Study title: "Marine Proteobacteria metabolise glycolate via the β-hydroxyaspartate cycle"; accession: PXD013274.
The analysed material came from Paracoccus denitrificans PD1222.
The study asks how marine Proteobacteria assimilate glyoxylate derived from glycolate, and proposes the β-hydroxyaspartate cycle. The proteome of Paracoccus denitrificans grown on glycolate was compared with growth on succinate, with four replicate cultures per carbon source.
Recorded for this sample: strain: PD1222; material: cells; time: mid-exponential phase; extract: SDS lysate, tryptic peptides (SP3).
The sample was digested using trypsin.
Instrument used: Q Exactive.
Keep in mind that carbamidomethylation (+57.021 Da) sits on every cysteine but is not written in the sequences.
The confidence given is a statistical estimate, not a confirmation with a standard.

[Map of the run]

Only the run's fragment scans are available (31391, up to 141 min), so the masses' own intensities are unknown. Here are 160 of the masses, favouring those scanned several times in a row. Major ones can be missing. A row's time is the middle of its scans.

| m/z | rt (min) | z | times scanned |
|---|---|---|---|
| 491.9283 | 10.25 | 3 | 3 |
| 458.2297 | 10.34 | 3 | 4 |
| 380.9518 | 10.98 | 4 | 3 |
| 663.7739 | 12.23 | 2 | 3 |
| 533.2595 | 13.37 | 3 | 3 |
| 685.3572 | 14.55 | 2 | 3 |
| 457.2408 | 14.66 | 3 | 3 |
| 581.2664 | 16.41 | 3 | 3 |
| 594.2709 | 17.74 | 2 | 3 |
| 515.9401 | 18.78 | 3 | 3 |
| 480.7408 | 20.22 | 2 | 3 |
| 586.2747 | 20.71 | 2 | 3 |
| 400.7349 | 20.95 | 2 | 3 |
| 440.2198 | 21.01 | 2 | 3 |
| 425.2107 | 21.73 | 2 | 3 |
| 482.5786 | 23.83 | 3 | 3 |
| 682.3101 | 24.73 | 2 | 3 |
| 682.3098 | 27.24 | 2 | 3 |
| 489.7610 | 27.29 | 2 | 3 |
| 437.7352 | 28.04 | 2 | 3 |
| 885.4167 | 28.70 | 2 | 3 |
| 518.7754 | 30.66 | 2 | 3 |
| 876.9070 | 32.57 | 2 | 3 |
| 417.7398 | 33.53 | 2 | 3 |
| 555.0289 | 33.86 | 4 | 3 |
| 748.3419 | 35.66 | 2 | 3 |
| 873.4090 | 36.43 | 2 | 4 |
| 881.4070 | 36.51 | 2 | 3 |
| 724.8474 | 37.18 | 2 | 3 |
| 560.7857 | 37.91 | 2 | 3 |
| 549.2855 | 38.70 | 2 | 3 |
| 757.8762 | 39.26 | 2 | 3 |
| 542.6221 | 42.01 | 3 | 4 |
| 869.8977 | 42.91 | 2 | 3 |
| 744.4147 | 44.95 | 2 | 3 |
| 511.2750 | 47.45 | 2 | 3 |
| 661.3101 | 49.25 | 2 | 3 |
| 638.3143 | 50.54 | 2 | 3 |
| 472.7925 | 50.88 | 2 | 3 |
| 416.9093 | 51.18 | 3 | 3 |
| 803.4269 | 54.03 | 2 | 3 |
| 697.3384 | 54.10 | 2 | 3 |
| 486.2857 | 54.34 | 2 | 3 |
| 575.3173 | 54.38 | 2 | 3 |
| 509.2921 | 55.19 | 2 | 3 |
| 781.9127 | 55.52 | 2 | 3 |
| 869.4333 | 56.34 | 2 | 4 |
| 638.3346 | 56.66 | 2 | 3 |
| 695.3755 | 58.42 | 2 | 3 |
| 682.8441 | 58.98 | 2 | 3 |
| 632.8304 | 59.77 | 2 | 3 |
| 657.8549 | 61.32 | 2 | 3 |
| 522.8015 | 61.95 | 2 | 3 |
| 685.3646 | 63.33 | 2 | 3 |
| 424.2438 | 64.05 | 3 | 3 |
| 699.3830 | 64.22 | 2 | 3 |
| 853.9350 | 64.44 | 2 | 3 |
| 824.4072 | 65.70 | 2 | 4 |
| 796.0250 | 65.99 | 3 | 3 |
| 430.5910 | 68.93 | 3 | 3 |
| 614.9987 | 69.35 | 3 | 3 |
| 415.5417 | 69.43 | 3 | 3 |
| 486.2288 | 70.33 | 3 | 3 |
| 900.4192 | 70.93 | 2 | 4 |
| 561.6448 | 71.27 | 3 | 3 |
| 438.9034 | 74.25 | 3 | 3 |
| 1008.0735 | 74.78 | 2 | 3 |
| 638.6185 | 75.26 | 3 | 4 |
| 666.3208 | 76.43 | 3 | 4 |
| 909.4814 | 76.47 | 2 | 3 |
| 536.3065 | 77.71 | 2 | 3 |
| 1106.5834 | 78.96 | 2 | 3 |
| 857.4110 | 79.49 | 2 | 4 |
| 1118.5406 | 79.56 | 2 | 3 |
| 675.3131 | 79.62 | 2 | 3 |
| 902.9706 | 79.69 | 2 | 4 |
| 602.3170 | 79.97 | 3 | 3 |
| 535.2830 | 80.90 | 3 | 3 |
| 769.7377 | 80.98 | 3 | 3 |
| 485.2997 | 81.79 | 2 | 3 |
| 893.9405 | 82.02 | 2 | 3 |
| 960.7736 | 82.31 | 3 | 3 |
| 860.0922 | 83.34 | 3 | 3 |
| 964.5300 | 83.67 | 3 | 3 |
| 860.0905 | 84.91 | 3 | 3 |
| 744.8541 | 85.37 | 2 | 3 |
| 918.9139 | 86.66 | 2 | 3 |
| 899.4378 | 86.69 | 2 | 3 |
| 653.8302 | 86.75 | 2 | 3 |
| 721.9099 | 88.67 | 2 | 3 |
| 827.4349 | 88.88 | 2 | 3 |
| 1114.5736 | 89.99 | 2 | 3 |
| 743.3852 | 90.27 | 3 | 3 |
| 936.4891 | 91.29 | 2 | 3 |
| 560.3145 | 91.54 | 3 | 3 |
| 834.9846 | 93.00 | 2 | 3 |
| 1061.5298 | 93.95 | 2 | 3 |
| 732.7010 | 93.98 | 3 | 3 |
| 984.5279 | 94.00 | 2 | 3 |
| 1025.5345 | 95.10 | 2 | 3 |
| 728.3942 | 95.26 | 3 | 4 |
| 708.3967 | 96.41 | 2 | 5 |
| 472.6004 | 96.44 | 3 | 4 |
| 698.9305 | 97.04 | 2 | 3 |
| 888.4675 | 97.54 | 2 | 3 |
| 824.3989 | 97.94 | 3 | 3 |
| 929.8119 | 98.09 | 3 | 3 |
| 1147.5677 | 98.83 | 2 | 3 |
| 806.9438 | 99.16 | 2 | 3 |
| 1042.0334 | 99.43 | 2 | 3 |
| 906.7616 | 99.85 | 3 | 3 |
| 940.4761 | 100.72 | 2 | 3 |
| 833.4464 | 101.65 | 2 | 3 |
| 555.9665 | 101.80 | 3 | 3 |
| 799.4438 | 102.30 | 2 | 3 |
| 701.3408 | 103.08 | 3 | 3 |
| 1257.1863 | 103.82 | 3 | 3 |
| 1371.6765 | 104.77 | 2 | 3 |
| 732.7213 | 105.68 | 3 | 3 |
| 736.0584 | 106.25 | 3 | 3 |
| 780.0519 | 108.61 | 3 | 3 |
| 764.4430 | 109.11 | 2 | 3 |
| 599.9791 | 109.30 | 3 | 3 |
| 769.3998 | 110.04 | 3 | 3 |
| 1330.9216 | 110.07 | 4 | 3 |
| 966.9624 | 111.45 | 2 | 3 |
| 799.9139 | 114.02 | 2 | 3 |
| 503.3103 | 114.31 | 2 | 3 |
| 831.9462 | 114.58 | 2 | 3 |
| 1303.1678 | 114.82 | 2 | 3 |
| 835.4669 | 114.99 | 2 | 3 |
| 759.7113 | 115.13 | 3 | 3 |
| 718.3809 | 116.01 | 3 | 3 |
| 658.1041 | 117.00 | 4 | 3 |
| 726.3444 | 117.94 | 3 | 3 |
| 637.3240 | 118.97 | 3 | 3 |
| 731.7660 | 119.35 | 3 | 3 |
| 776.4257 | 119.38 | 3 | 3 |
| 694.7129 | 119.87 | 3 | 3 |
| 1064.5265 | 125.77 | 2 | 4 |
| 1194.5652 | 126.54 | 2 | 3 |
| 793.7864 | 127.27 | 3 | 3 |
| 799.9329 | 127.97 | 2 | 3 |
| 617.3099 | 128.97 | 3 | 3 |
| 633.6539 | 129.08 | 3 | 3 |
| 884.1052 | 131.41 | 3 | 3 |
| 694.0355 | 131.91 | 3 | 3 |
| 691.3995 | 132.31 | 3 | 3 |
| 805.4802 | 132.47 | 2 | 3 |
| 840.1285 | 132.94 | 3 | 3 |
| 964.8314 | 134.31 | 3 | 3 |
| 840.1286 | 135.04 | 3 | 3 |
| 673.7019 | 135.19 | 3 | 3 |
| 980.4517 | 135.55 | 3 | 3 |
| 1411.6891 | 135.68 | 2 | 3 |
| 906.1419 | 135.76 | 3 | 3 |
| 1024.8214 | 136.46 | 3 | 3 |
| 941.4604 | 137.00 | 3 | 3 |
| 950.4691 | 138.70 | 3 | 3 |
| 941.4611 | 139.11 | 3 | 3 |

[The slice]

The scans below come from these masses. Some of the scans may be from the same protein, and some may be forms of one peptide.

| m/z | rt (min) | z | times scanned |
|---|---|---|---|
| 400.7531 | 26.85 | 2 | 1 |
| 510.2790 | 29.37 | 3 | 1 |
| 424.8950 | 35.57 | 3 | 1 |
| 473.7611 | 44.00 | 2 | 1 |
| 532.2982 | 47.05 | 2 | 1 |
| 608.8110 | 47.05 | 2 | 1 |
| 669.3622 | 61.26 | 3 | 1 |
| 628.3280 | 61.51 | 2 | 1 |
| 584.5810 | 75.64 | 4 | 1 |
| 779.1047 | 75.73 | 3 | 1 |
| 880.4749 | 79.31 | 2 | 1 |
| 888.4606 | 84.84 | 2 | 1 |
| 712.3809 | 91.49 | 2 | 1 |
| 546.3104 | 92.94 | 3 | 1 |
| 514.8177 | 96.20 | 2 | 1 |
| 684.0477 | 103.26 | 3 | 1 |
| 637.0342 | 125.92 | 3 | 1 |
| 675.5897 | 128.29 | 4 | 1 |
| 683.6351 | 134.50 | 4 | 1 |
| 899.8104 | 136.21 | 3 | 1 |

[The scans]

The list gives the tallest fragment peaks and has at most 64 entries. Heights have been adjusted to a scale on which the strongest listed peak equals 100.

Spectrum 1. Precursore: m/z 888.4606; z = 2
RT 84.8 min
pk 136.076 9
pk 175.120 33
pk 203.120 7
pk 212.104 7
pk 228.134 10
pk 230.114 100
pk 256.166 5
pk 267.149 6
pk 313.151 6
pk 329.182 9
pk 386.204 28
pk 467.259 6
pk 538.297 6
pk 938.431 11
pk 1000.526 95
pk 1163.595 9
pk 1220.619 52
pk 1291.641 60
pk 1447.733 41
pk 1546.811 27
Candidate sequences:
  TQVGVAGYPMQQILDR (prob. 0.99)
Assignments: 136.076 = immonium Y; 175.120 = y1; 212.104 = b2-H2O; 228.134 = QV internal; 230.114 = b2; 256.166 = VGV internal; 329.182 = b3; 386.204 = b4; 467.259 = b5-H2O; 538.297 = b6-H2O; 1000.526 = y8; 1163.595 = y9; 1220.619 = y10; 1291.641 = y11; 1447.733 = y13; 1546.811 = y14

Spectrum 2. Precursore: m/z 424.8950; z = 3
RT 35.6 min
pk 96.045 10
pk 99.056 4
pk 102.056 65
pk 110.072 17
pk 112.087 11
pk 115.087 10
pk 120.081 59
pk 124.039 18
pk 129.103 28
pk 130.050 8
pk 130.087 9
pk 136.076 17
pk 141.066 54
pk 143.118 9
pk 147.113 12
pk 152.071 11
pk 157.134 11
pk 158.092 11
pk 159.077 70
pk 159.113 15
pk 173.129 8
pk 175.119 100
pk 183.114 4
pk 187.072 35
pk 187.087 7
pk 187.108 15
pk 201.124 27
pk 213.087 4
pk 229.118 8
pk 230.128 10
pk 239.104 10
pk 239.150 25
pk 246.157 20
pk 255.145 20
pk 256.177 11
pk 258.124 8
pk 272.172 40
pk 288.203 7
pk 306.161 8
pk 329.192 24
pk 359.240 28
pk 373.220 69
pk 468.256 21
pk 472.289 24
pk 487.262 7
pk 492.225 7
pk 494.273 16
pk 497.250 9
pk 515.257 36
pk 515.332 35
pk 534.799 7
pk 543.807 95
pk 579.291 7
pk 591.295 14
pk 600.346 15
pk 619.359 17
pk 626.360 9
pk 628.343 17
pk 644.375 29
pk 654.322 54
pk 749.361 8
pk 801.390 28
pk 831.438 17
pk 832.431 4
Candidate sequences:
  GEVRPDFVTPR (prob. 0.99)
Assignments: 102.056 = immonium E; 112.087 = immonium R-NH3; 120.081 = immonium F; 158.092 = y1-NH3; 159.077 = a2; 173.129 = VT-CO internal; 175.119 = y1; 183.114 = VT-H2O internal; 187.072 = b2; 201.124 = VT internal; 213.087 = PD internal; 229.118 = EV internal; 255.145 = y2-NH3; 256.177 = VR internal; 272.172 = y2; 373.220 = y3; 468.256 = VRPD internal; 472.289 = y4; 494.273 = y8++; 534.799 = y9-H2O++; 543.807 = y9++; 619.359 = y5; 654.322 = b6; 801.390 = b7; 831.438 = y7
Likely interfering peptide: ARGETIEGVIAR/3 at m/z 424.57, with 246.157 = y2; 359.240 = y3; 515.257 = b5; 515.332 = y5; 628.343 = b6; 644.375 = y6

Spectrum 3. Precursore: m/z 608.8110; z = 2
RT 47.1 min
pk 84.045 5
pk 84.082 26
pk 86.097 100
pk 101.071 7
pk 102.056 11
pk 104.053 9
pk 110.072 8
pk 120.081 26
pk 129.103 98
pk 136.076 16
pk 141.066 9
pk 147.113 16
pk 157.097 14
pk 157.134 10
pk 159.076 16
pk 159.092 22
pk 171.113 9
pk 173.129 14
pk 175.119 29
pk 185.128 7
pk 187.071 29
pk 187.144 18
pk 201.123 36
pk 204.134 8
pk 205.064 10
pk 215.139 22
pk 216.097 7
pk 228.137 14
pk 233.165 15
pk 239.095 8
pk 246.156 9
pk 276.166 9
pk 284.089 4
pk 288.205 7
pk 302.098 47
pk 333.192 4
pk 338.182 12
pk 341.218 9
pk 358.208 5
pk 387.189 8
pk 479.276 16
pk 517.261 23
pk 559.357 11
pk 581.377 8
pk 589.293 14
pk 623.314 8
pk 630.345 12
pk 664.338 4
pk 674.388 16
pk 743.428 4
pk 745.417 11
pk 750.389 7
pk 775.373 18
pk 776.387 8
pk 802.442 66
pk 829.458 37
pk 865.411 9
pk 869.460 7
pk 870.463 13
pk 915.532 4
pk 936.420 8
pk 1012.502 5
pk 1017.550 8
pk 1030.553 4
Candidate sequences:
  GEDIGADTVLAR (prob. 0.99)
Assignments: 84.045 = immonium E-H2O; 86.097 = immonium L/I; 102.056 = immonium E; 159.076 = a2; 175.119 = y1; 187.071 = b2; 246.156 = y2; 284.089 = b3-H2O; 302.098 = b3; 387.189 = ADTV internal; 559.357 = y5; 674.388 = y6; 745.417 = y7; 802.442 = y8; 915.532 = y9; 1030.553 = y10

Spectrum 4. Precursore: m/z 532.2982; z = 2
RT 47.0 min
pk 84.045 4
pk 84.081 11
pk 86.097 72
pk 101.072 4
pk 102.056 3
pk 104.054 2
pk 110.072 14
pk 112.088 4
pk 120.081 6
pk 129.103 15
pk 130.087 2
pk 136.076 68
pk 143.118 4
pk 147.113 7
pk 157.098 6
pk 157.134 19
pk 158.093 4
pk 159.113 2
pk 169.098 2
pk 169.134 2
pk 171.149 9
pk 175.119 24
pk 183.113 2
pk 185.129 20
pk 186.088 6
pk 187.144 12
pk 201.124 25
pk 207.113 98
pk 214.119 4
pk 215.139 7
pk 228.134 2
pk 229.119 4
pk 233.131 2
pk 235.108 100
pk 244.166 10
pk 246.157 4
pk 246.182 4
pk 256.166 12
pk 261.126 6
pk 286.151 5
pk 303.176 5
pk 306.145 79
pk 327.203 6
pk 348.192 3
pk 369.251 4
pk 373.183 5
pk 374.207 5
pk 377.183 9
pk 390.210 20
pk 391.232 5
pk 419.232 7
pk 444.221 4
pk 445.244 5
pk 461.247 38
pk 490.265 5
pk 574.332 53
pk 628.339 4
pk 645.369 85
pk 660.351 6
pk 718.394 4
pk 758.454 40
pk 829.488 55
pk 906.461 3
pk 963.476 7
Candidate sequences:
  AYALALASQR (prob. 0.99)
Assignments: 84.045 = immonium Q-NH3; 86.097 = immonium L/I; 101.072 = immonium Q; 112.088 = immonium R-NH3; 136.076 = immonium Y; 157.134 = AL-CO internal; 158.093 = y1-NH3; 175.119 = y1; 185.129 = AL internal; 207.113 = a2; 235.108 = b2; 256.166 = ALA internal; 286.151 = y2-NH3; 303.176 = y2; 306.145 = b3; 348.192 = YAL internal; 369.251 = ALAL internal; 373.183 = y3-NH3; 390.210 = y3; 391.232 = a4; 419.232 = b4; 444.221 = y4-NH3; 461.247 = y4; 490.265 = b5; 574.332 = y5; 628.339 = y6-NH3; 645.369 = y6; 758.454 = y7; 829.488 = y8

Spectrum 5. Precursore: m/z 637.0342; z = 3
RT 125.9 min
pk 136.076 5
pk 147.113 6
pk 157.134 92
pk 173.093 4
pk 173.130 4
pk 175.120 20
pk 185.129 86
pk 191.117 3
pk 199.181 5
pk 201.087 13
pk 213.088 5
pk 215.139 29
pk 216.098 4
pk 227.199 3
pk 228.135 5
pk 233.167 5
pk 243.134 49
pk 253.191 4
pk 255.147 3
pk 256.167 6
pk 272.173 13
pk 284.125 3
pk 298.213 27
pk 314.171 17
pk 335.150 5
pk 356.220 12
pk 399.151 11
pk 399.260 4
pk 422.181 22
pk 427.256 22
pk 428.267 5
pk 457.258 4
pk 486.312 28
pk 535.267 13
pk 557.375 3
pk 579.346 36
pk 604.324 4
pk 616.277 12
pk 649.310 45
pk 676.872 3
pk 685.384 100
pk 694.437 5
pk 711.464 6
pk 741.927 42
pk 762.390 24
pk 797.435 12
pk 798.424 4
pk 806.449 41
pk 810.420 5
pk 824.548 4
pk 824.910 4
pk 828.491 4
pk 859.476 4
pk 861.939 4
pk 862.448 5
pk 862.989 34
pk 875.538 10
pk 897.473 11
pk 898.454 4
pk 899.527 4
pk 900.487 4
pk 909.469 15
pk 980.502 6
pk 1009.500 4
Candidate sequences:
  AIIELPDADFLAVLRPR (prob. 0.99)
Assignments: 157.134 = a2; 175.120 = y1; 185.129 = b2; 213.088 = PD internal; 215.139 = IE-CO internal; 243.134 = IE internal; 255.147 = y2-NH3; 272.173 = y2; 284.125 = PDA internal; 298.213 = b3; 356.220 = IIE internal; 399.151 = PDAD internal; 399.260 = a4; 427.256 = b4; 486.312 = y8++; 579.346 = y10++; 676.872 = y12-NH3++; 685.384 = y12++; 694.437 = y6-NH3; 711.464 = y6; 741.927 = y13++; 797.435 = y14-H2O++; 806.449 = y14++; 824.548 = y7; 859.476 = b16-NH3++; 862.989 = y15++

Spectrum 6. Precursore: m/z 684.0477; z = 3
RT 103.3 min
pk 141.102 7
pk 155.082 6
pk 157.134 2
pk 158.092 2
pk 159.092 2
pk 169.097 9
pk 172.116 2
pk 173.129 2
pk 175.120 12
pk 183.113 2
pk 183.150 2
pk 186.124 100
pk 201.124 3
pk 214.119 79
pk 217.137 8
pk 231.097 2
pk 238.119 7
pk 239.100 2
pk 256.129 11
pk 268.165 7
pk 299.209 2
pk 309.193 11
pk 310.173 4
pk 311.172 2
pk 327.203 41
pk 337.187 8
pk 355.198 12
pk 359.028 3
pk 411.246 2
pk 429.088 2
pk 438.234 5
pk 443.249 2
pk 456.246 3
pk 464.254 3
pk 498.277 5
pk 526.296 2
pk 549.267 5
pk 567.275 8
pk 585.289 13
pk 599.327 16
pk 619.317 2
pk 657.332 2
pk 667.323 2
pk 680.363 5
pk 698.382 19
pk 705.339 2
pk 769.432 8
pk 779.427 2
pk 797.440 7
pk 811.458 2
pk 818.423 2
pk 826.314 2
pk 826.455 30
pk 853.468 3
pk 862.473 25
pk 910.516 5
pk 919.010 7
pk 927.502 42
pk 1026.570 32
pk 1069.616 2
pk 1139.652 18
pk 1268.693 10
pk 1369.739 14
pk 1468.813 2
Candidate sequences:
  NVLPGTVTEIVTGAVTSHVR (prob. 0.99)
Assignments: 155.082 = PG internal; 158.092 = y1-NH3; 173.129 = TV-CO internal; 175.120 = y1; 183.113 = TV-H2O internal; 186.124 = a2; 201.124 = TV internal; 214.119 = b2; 231.097 = TE internal; 238.119 = PGT-H2O internal; 256.129 = PGT internal; 268.165 = LPG internal; 299.209 = a3; 309.193 = b3-H2O; 310.173 = b3-NH3; 327.203 = b3; 355.198 = PGTV internal; 411.246 = y3; 443.249 = VTEI internal; 456.246 = PGTVT internal; 464.254 = y9++; 498.277 = y4; 585.289 = PGTVTE internal; 599.327 = y5; 769.432 = y7; 826.455 = y8; 853.468 = y17-H2O++; 862.473 = y17++; 919.010 = y18++; 927.502 = y9; 1026.570 = y10; 1139.652 = y11; 1268.693 = y12; 1369.739 = y13; 1468.813 = y14

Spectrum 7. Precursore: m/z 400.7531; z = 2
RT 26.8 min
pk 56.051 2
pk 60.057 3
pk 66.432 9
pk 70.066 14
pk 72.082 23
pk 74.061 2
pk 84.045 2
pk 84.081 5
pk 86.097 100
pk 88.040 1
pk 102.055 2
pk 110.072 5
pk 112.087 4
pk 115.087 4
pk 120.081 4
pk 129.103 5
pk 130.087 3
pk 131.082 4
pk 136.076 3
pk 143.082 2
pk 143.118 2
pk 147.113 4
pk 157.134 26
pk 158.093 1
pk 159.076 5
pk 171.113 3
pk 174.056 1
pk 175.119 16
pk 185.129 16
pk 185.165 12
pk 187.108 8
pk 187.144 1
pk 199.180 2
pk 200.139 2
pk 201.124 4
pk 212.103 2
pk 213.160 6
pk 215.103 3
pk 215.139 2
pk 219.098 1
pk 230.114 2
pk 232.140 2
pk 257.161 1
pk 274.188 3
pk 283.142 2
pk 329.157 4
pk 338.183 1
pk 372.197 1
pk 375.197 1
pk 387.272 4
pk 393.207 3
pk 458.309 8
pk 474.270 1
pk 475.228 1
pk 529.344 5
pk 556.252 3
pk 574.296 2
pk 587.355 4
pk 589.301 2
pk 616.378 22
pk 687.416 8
Candidate sequences:
  LASAAIVR (prob. 0.99)
Assignments: 72.082 = immonium V; 86.097 = immonium L/I; 112.087 = immonium R-NH3; 115.087 = AA-CO internal; 131.082 = AS-CO internal; 143.082 = AA internal; 157.134 = a2; 158.093 = y1-NH3; 159.076 = AS internal; 175.119 = y1; 185.129 = b2; 185.165 = IV-CO internal; 212.103 = ASA-H2O internal; 213.160 = IV internal; 230.114 = ASA internal; 257.161 = y2-NH3; 274.188 = y2; 387.272 = y3; 458.309 = y4; 529.344 = y5; 616.378 = y6; 687.416 = y7

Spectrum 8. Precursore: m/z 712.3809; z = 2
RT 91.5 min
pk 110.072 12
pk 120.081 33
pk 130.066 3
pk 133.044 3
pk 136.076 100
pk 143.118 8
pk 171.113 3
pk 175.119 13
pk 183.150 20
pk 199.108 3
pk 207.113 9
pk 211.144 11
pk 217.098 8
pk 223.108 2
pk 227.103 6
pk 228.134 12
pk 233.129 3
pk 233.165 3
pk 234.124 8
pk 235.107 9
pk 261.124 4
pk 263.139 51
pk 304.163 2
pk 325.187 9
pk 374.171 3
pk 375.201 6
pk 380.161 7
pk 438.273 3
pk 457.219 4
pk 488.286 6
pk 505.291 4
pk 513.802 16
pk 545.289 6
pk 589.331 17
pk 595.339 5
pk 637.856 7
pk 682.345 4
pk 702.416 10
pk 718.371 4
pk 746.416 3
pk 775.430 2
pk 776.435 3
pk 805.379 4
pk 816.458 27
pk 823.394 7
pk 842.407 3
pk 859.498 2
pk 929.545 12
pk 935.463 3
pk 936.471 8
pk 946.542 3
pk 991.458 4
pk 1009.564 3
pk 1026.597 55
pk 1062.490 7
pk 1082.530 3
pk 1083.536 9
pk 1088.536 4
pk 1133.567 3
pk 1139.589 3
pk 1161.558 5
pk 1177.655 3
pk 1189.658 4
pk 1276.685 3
Candidate sequences:
  FSYPLNLTLAER (prob. 0.99)
Assignments: 120.081 = immonium F; 136.076 = immonium Y; 175.119 = y1; 183.150 = PL-CO internal; 207.113 = a2; 211.144 = PL internal; 217.098 = b2-H2O; 228.134 = LN internal; 233.129 = YP-CO internal; 235.107 = b2; 261.124 = YP internal; 304.163 = y2; 325.187 = PLN internal; 375.201 = y3; 380.161 = b3-H2O; 438.273 = PLNL internal; 488.286 = y4; 505.291 = y9-NH3++; 513.802 = y9++; 589.331 = y5; 595.339 = y10++; 702.416 = y6; 816.458 = y7; 929.545 = y8; 1009.564 = y9-NH3; 1026.597 = y9; 1189.658 = y10; 1276.685 = y11

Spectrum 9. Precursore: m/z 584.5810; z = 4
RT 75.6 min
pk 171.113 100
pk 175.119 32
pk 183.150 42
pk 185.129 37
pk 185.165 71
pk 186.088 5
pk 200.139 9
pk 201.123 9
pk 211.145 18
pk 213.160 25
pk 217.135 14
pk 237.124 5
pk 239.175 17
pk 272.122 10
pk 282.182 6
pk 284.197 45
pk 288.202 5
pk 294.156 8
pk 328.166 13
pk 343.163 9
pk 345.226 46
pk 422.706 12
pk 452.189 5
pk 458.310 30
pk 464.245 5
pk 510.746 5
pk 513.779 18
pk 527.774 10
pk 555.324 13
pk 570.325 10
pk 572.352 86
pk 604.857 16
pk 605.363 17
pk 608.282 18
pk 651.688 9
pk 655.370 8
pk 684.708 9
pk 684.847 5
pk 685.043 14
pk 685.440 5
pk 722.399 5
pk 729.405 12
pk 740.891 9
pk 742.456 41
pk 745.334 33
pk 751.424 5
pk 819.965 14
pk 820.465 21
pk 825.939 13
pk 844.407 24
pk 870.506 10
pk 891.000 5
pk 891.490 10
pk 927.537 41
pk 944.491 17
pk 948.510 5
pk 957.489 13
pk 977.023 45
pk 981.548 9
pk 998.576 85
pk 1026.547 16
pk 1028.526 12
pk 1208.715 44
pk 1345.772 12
Candidate sequences:
  VALVGDAAHGVHPIAGQGLNLGLR (prob. 0.99)
Assignments: 171.113 = b2; 175.119 = y1; 183.150 = PI-CO internal; 185.129 = AL internal; 185.165 = LV-CO internal; 186.088 = GQ internal; 211.145 = PI internal; 213.160 = LV internal; 272.122 = VGD internal; 282.182 = PIA internal; 284.197 = b3; 288.202 = y2; 294.156 = HGV internal; 343.163 = VGDA internal; 345.226 = y3; 458.310 = y4; 572.352 = y5; 604.857 = y12++; 605.363 = y12++ M+1; 651.688 = y20+++; 684.708 = y21+++; 685.043 = y21+++ M+1; 685.440 = y6; 722.399 = y22+++; 742.456 = y7; 751.424 = y15++; 819.965 = y16++; 820.465 = y16++ M+1; 825.939 = b18++; 870.506 = y8; 891.000 = y18++; 927.537 = y9; 948.510 = y19++; 977.023 = y20++; 981.548 = y10-NH3; 998.576 = y10; 1026.547 = y21++; 1208.715 = y12; 1345.772 = y13

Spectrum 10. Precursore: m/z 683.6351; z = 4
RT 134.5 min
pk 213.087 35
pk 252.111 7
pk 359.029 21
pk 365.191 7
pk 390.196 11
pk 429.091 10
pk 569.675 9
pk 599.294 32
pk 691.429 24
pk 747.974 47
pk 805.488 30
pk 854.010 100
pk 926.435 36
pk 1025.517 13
Candidate sequences:
  YALHNPTEVPDLGGLREELILLLR (prob. 0.90)
Assignments: 213.087 = PD internal; 252.111 = HN internal; 365.191 = LHN internal; 390.196 = b7-H2O++; 569.675 = y15+++; 599.294 = b5; 691.429 = y12++; 747.974 = y13++; 805.488 = y14++; 854.010 = y15++; 926.435 = b8; 1025.517 = b9

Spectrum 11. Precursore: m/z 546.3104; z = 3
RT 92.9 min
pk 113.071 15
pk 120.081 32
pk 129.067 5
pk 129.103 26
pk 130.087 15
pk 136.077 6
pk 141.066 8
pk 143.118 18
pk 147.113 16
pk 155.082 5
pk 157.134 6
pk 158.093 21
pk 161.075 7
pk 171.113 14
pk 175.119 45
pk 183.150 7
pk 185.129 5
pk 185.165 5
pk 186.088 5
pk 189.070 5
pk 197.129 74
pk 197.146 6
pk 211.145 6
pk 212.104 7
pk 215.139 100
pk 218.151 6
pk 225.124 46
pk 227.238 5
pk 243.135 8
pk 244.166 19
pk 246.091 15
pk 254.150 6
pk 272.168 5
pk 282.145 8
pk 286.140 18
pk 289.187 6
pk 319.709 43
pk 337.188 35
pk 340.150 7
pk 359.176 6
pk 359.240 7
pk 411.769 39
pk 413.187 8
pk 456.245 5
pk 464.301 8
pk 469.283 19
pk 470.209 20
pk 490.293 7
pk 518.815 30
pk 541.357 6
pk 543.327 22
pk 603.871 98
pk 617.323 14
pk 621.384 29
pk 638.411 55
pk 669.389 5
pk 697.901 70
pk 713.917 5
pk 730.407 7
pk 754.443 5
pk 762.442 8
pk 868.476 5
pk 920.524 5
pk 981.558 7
Candidate sequences:
  ELGMGLVDAIPPLRR (prob. 0.99)
Assignments: 143.118 = LG-CO internal; 157.134 = AI-CO internal; 158.093 = y1-NH3; 161.075 = GM-CO internal; 171.113 = LG internal; 175.119 = y1; 183.150 = IP-CO internal; 185.129 = AI internal; 189.070 = GM internal; 211.145 = IP internal; 215.139 = a2; 225.124 = b2-H2O; 243.135 = b2; 246.091 = GMG internal; 282.145 = b3-H2O; 286.140 = VDA internal; 319.709 = y5++; 359.176 = LGMG internal; 411.769 = y7++; 413.187 = b4-H2O; 464.301 = PPLR internal; 469.283 = y8++; 470.209 = b5-H2O; 518.815 = y9++; 541.357 = y4; 603.871 = y11++; 621.384 = y5-NH3; 638.411 = y5; 669.389 = y12++; 697.901 = y13++; 754.443 = y14++; 920.524 = y8-NH3

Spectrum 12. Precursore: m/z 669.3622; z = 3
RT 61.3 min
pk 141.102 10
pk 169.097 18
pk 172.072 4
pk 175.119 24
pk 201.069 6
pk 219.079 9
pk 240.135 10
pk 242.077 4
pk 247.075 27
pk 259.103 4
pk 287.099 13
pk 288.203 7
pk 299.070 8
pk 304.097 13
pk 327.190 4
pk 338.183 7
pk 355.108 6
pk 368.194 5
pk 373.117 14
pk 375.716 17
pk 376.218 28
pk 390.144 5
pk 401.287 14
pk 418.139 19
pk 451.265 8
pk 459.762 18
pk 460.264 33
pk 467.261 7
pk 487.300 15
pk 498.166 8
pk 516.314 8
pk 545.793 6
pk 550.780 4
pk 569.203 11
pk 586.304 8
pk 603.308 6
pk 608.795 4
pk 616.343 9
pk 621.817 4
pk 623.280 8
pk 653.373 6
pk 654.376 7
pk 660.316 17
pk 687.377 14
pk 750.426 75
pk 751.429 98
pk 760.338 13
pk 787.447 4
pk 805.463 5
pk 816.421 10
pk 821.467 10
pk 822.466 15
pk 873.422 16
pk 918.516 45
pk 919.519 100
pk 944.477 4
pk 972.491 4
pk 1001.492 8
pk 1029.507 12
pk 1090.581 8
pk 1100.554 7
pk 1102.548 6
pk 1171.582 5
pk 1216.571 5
Candidate sequences:
  VTHLPGLSVTGQEAEGAAIR (prob. 0.90)
Assignments: 175.119 = y1; 288.203 = y2; 338.183 = b3; 451.265 = b4; 487.300 = y5; 616.343 = y6; 687.377 = y7; 787.447 = b8-H2O; 805.463 = b8; 816.421 = y8; 944.477 = y9; 1001.492 = y10; 1102.548 = y11

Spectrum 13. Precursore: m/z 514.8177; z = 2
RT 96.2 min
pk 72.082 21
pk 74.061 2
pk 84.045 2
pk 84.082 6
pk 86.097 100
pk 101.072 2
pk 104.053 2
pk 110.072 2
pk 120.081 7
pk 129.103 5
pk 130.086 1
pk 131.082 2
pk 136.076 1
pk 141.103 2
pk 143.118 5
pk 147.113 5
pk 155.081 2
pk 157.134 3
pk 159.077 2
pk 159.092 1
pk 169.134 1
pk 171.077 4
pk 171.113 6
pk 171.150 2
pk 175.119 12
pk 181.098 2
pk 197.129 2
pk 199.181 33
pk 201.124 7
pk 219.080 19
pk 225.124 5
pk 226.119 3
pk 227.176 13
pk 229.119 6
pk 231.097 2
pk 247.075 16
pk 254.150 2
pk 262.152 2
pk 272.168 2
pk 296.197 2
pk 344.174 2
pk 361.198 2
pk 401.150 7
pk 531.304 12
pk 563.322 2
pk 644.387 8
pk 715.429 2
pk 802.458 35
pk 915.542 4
Candidate sequences:
  LLSALGLWR (prob. 0.99)
Assignments: 86.097 = immonium L/I; 131.082 = SA-CO internal; 143.118 = LG-CO internal; 159.077 = SA internal; 159.092 = immonium W; 171.113 = LG internal; 175.119 = y1; 199.181 = a2; 201.124 = LS internal; 227.176 = b2; 296.197 = b3-H2O; 344.174 = y2-NH3; 361.198 = y2; 531.304 = y4; 644.387 = y5; 715.429 = y6; 802.458 = y7; 915.542 = y8

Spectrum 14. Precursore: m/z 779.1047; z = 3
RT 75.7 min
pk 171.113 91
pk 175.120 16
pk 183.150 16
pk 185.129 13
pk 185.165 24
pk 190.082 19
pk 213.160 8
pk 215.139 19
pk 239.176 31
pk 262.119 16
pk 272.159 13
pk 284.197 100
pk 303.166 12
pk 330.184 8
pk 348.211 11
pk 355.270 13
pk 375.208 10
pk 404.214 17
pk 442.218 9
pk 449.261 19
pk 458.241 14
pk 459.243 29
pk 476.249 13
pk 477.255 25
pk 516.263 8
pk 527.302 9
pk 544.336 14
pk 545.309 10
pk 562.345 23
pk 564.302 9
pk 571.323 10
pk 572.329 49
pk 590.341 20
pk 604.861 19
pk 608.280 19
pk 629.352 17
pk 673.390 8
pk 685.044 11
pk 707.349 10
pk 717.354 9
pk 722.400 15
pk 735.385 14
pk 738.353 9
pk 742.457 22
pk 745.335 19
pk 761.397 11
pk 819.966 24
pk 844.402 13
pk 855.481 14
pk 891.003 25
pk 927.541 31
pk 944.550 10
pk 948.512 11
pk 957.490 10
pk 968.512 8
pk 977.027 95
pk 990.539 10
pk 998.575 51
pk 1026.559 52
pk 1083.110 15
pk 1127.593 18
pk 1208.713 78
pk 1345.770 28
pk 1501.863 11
Same neutral mass as scan 9, at another charge and at about the same time. The peaks in common include scan 9's y12++, y13, y16++, y18++, y19++, y20++, y21++ and y22+++.
Candidate sequences:
  VALVGDAAHGVHPIAGQGLNLGLR (prob. 0.99)
Assignments: 171.113 = b2; 175.120 = y1; 185.129 = AL internal; 185.165 = LV-CO internal; 213.160 = LV internal; 284.197 = b3; 564.302 = b12++; 604.861 = y12++; 673.390 = y13++; 722.400 = y22+++; 742.457 = y7; 819.966 = y16++; 855.481 = y17++; 891.003 = y18++; 927.541 = y9; 948.512 = y19++; 968.512 = y20-NH3++; 977.027 = y20++; 990.539 = b11; 998.575 = y10; 1026.559 = y21++; 1083.110 = y22++; 1127.593 = b12; 1208.713 = y12; 1345.770 = y13; 1501.863 = y15

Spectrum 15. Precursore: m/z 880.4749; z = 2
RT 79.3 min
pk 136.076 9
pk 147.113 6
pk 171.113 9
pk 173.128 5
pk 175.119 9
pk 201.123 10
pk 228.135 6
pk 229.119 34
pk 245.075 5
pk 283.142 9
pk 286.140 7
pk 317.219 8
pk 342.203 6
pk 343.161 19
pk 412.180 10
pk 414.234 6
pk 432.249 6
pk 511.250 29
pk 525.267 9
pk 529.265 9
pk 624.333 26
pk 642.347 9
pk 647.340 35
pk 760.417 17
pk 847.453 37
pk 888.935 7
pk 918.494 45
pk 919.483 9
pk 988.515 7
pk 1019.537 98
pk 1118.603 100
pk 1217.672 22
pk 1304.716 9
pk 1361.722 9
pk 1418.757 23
Candidate sequences:
  IDLGGSVVTASITNDAVK (prob. 0.99)
Assignments: 147.113 = y1; 171.113 = LG internal; 201.123 = a2; 228.135 = LGG internal; 229.119 = b2; 286.140 = DLG internal; 317.219 = y3; 342.203 = b3; 343.161 = DLGG internal; 414.234 = y4-H2O; 432.249 = y4; 525.267 = b6-H2O; 529.265 = y5-NH3; 624.333 = b7-H2O; 642.347 = b7; 647.340 = y6; 760.417 = y7; 847.453 = y8; 918.494 = y9; 1019.537 = y10; 1118.603 = y11; 1217.672 = y12; 1304.716 = y13; 1361.722 = y14; 1418.757 = y15

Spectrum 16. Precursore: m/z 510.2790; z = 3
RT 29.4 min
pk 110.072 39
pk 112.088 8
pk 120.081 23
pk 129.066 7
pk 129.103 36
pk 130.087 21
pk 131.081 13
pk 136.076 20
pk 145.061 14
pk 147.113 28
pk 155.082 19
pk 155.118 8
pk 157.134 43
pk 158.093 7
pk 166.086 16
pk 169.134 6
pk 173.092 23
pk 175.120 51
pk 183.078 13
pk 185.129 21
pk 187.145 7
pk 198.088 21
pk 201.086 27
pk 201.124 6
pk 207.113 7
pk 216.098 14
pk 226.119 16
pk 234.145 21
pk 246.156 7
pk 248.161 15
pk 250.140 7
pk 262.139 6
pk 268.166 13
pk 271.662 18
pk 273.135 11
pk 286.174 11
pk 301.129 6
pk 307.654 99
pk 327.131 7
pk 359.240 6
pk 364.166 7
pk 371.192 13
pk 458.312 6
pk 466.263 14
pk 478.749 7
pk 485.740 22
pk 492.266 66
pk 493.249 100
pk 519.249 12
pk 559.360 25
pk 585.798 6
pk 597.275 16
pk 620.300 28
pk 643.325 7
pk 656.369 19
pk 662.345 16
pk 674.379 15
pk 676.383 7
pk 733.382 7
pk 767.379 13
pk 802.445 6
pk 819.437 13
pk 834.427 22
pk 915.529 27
Against scan 3, the neutral mass is about 312.21 Da heavier. Recurring here: that scan's y1, y2, y5, y6, y8 and y9.
Candidate sequences:
  RRGEDIGADTVLAR (prob. 0.99)
Assignments: 112.088 = immonium R-NH3; 158.093 = y1-NH3; 175.120 = y1; 246.156 = y2; 250.140 = b4++; 307.654 = b5++; 359.240 = y3; 458.312 = y4; 485.740 = b9++; 559.360 = y5; 585.798 = b11++; 597.275 = b5-NH3; 656.369 = y6-H2O; 674.379 = y6; 767.379 = b7-NH3; 802.445 = y8; 915.529 = y9

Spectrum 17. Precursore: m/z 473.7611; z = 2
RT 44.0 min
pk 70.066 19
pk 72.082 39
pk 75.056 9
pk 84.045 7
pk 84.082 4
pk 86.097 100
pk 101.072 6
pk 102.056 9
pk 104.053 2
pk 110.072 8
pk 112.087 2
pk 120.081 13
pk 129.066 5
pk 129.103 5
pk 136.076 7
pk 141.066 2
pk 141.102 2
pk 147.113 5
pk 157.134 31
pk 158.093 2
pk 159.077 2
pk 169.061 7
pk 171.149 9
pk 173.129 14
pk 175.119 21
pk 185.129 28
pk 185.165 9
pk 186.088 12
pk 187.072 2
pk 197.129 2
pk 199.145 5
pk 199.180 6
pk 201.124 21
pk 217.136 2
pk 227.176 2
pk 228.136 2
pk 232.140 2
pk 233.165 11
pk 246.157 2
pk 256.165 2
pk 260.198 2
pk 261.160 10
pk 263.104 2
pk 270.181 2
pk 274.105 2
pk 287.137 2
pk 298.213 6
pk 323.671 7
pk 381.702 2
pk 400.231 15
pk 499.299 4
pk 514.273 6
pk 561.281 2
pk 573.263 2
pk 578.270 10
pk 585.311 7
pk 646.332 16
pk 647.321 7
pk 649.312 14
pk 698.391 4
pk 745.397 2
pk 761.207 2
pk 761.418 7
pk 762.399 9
Candidate sequences:
  ALLAAM[Oxidation]QGR (prob. 0.95)
Assignments: 84.045 = immonium Q-NH3; 86.097 = immonium L/I; 101.072 = immonium Q; 104.053 = immonium M; 112.087 = immonium R-NH3; 157.134 = a2; 158.093 = y1-NH3; 175.119 = y1; 185.129 = b2; 232.140 = y2; 256.165 = LAA internal; 298.213 = b3; 381.702 = y7++; 514.273 = y5-CH4SO; 578.270 = y5; 585.311 = y6-CH4SO; 649.312 = y6; 698.391 = y7-CH4SO; 762.399 = y7

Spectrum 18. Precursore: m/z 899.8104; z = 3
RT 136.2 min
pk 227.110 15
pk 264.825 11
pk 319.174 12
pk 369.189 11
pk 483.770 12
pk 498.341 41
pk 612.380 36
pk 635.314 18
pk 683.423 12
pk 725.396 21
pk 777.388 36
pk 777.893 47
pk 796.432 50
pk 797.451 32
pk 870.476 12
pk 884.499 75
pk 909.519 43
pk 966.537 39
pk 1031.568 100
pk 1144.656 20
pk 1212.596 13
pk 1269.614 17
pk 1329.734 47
Candidate sequences:
  RPDATALALGMDGVNALFSNANPLLR (prob. 0.99)
Assignments: 369.189 = b3; 483.770 = b10++; 498.341 = y4; 612.380 = y5; 635.314 = b13++; 683.423 = y6; 725.396 = b7; 777.388 = b16++; 777.893 = b16++ M+1; 796.432 = b8; 797.451 = y7; 884.499 = y8; 909.519 = b9; 966.537 = b10; 1031.568 = y9; 1144.656 = y10; 1212.596 = b12; 1269.614 = b13; 1329.734 = y12

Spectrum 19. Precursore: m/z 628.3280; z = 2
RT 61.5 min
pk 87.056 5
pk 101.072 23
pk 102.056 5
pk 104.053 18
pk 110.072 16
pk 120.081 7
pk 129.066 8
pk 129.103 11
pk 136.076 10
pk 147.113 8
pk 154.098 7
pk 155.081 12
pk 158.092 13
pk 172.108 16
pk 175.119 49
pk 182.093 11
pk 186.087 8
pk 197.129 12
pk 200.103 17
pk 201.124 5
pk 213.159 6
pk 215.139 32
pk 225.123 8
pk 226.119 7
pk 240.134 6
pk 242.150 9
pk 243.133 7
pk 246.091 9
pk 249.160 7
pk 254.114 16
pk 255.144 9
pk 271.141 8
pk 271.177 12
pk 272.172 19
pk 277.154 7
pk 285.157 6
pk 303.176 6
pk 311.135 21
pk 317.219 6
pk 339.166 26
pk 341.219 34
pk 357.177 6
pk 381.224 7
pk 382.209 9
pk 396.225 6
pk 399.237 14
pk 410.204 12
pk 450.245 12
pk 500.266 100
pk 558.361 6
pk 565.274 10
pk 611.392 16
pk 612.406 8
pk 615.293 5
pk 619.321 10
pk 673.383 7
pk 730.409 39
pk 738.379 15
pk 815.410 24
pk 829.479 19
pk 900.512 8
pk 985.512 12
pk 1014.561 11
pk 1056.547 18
Candidate sequences:
  QAAGLSLDPMPR (prob. 0.99)
Assignments: 101.072 = a1; 104.053 = immonium M; 129.066 = AG internal; 158.092 = y1-NH3; 172.108 = a2; 175.119 = y1; 182.093 = b2-H2O; 200.103 = b2; 201.124 = LS internal; 242.150 = AGL internal; 254.114 = b3-NH3; 255.144 = y2-NH3; 271.141 = b3; 272.172 = y2; 311.135 = b4-NH3; 500.266 = y4; 615.293 = y5; 619.321 = parent-H2O++; 738.379 = b8-H2O; 815.410 = y7; 985.512 = y9; 1056.547 = y10
Likely interfering peptide: EINAVGDLQGLK/2 at m/z 628.85, with 147.113 = y1; 243.133 = b2; 317.219 = y3; 357.177 = b3; 558.361 = y5; 730.409 = y7; 829.479 = y8; 900.512 = y9; 1014.561 = y10

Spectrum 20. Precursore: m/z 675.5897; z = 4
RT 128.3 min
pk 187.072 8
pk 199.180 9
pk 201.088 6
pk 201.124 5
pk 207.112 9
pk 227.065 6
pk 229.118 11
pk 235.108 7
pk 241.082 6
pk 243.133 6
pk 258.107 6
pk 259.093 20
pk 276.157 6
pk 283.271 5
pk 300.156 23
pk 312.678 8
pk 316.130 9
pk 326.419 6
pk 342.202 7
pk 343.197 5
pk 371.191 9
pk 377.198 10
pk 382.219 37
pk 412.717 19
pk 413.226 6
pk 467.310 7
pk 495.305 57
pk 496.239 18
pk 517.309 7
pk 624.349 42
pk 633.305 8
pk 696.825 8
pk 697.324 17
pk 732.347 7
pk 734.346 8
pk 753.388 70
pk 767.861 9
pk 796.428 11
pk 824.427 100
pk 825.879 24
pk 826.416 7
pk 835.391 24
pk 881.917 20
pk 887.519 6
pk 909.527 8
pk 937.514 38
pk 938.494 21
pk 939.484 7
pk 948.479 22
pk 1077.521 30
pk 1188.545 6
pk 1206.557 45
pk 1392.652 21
Candidate sequences:
  RGPALEEAILDAAWEELTTHGYEK (prob. 0.99)
Assignments: 187.072 = DA internal; 201.088 = EA internal; 201.124 = LD-CO internal; 229.118 = LD internal; 241.082 = EE-H2O internal; 243.133 = LE internal; 258.107 = DAA internal; 259.093 = EE internal; 276.157 = y2; 300.156 = LDA internal; 312.678 = b6++; 316.130 = WE internal; 342.202 = ILD internal; 371.191 = LDAA internal; 377.198 = b7++; 382.219 = b4; 412.717 = b8++; 467.310 = a5; 495.305 = b5; 496.239 = y4; 624.349 = b6; 633.305 = y5; 696.825 = y11++; 732.347 = y12++; 734.346 = y6; 753.388 = b7; 767.861 = y13++; 796.428 = a8; 824.427 = b8; 835.391 = y7; 881.917 = y15++; 937.514 = b9; 948.479 = y8; 1077.521 = y9; 1188.545 = y10-H2O; 1206.557 = y10; 1392.652 = y11

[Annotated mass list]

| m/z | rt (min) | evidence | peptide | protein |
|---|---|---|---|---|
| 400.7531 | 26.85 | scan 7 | LASAAIVR | Transcriptional regulator, TetR family (A1AYD7) |
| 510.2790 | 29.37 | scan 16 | RRGEDIGADTVLAR | 2-octaprenyl-3-methyl-6-methoxy-1,4-benzoquinol hydroxylase / 2-octaprenyl-6-methoxyphenol hydroxylase (A1B5G3) |
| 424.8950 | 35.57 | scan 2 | GEVRPDFVTPR | Transcriptional regulator, TetR family (A1AYD7) |
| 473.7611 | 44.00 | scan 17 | ALLAAM[Oxidation]QGR | 2-octaprenyl-3-methyl-6-methoxy-1,4-benzoquinol hydroxylase / 2-octaprenyl-6-methoxyphenol hydroxylase (A1B5G3) |
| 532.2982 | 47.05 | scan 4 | AYALALASQR | 2-octaprenyl-3-methyl-6-methoxy-1,4-benzoquinol hydroxylase / 2-octaprenyl-6-methoxyphenol hydroxylase (A1B5G3) |
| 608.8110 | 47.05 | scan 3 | GEDIGADTVLAR | 2-octaprenyl-3-methyl-6-methoxy-1,4-benzoquinol hydroxylase / 2-octaprenyl-6-methoxyphenol hydroxylase (A1B5G3) |
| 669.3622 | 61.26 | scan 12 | VTHLPGLSVTGQEAEGAAIR | 2-octaprenyl-3-methyl-6-methoxy-1,4-benzoquinol hydroxylase / 2-octaprenyl-6-methoxyphenol hydroxylase (A1B5G3) |
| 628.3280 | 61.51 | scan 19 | QAAGLSLDPMPR | 2-octaprenyl-3-methyl-6-methoxy-1,4-benzoquinol hydroxylase / 2-octaprenyl-6-methoxyphenol hydroxylase (A1B5G3) |
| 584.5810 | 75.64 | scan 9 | VALVGDAAHGVHPIAGQGLNLGLR | 2-octaprenyl-3-methyl-6-methoxy-1,4-benzoquinol hydroxylase / 2-octaprenyl-6-methoxyphenol hydroxylase (A1B5G3) |
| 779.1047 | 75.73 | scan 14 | VALVGDAAHGVHPIAGQGLNLGLR | 2-octaprenyl-3-methyl-6-methoxy-1,4-benzoquinol hydroxylase / 2-octaprenyl-6-methoxyphenol hydroxylase (A1B5G3) |
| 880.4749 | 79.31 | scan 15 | IDLGGSVVTASITNDAVK | TOBE domain protein (A1B183) |
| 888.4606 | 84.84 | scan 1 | TQVGVAGYPMQQILDR | Transcriptional regulator, TetR family (A1AYD7) |
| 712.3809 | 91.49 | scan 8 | FSYPLNLTLAER | 2-octaprenyl-3-methyl-6-methoxy-1,4-benzoquinol hydroxylase / 2-octaprenyl-6-methoxyphenol hydroxylase (A1B5G3) |
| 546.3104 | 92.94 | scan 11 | ELGMGLVDAIPPLRR | 2-octaprenyl-3-methyl-6-methoxy-1,4-benzoquinol hydroxylase / 2-octaprenyl-6-methoxyphenol hydroxylase (A1B5G3) |
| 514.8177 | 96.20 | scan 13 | LLSALGLWR | 2-octaprenyl-3-methyl-6-methoxy-1,4-benzoquinol hydroxylase / 2-octaprenyl-6-methoxyphenol hydroxylase (A1B5G3) |
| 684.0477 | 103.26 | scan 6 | NVLPGTVTEIVTGAVTSHVR | TOBE domain protein (A1B183) |
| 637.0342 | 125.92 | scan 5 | AIIELPDADFLAVLRPR | 2-octaprenyl-3-methyl-6-methoxy-1,4-benzoquinol hydroxylase / 2-octaprenyl-6-methoxyphenol hydroxylase (A1B5G3) |
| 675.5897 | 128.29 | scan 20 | RGPALEEAILDAAWEELTTHGYEK | Transcriptional regulator, TetR family (A1AYD7) |
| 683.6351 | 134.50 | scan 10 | YALHNPTEVPDLGGLREELILLLR | Transcriptional regulator, TetR family (A1AYD7) |
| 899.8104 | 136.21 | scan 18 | RPDATALALGMDGVNALFSNANPLLR | 2-octaprenyl-3-methyl-6-methoxy-1,4-benzoquinol hydroxylase / 2-octaprenyl-6-methoxyphenol hydroxylase (A1B5G3) |

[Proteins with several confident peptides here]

- Scans 1, 2, 7, 10 and 20: 5 peptides of Transcriptional regulator, TetR family (Pden_0164, A1AYD7). These scans cover residues 15-38, 65-96, 129-144 and 149-159 of its 208 residues.
- Scans 3, 4, 5, 8, 9, 11, 12, 13, 14, 16, 17, 18 and 19: 12 peptides of 2-octaprenyl-3-methyl-6-methoxy-1,4-benzoquinol hydroxylase / 2-octaprenyl-6-methoxyphenol hydroxylase (Pden_2670, A1B5G3). These scans cover residues 62-80, 132-160, 249-265, 280-291, 297-320, 334-347, 353-378, 382-396 and 401-412 of its 419 residues.
- Scans 6 and 15: 2 peptides of TOBE domain protein (Pden_1172, A1B183). These scans cover residues 7-44 of its 69 residues.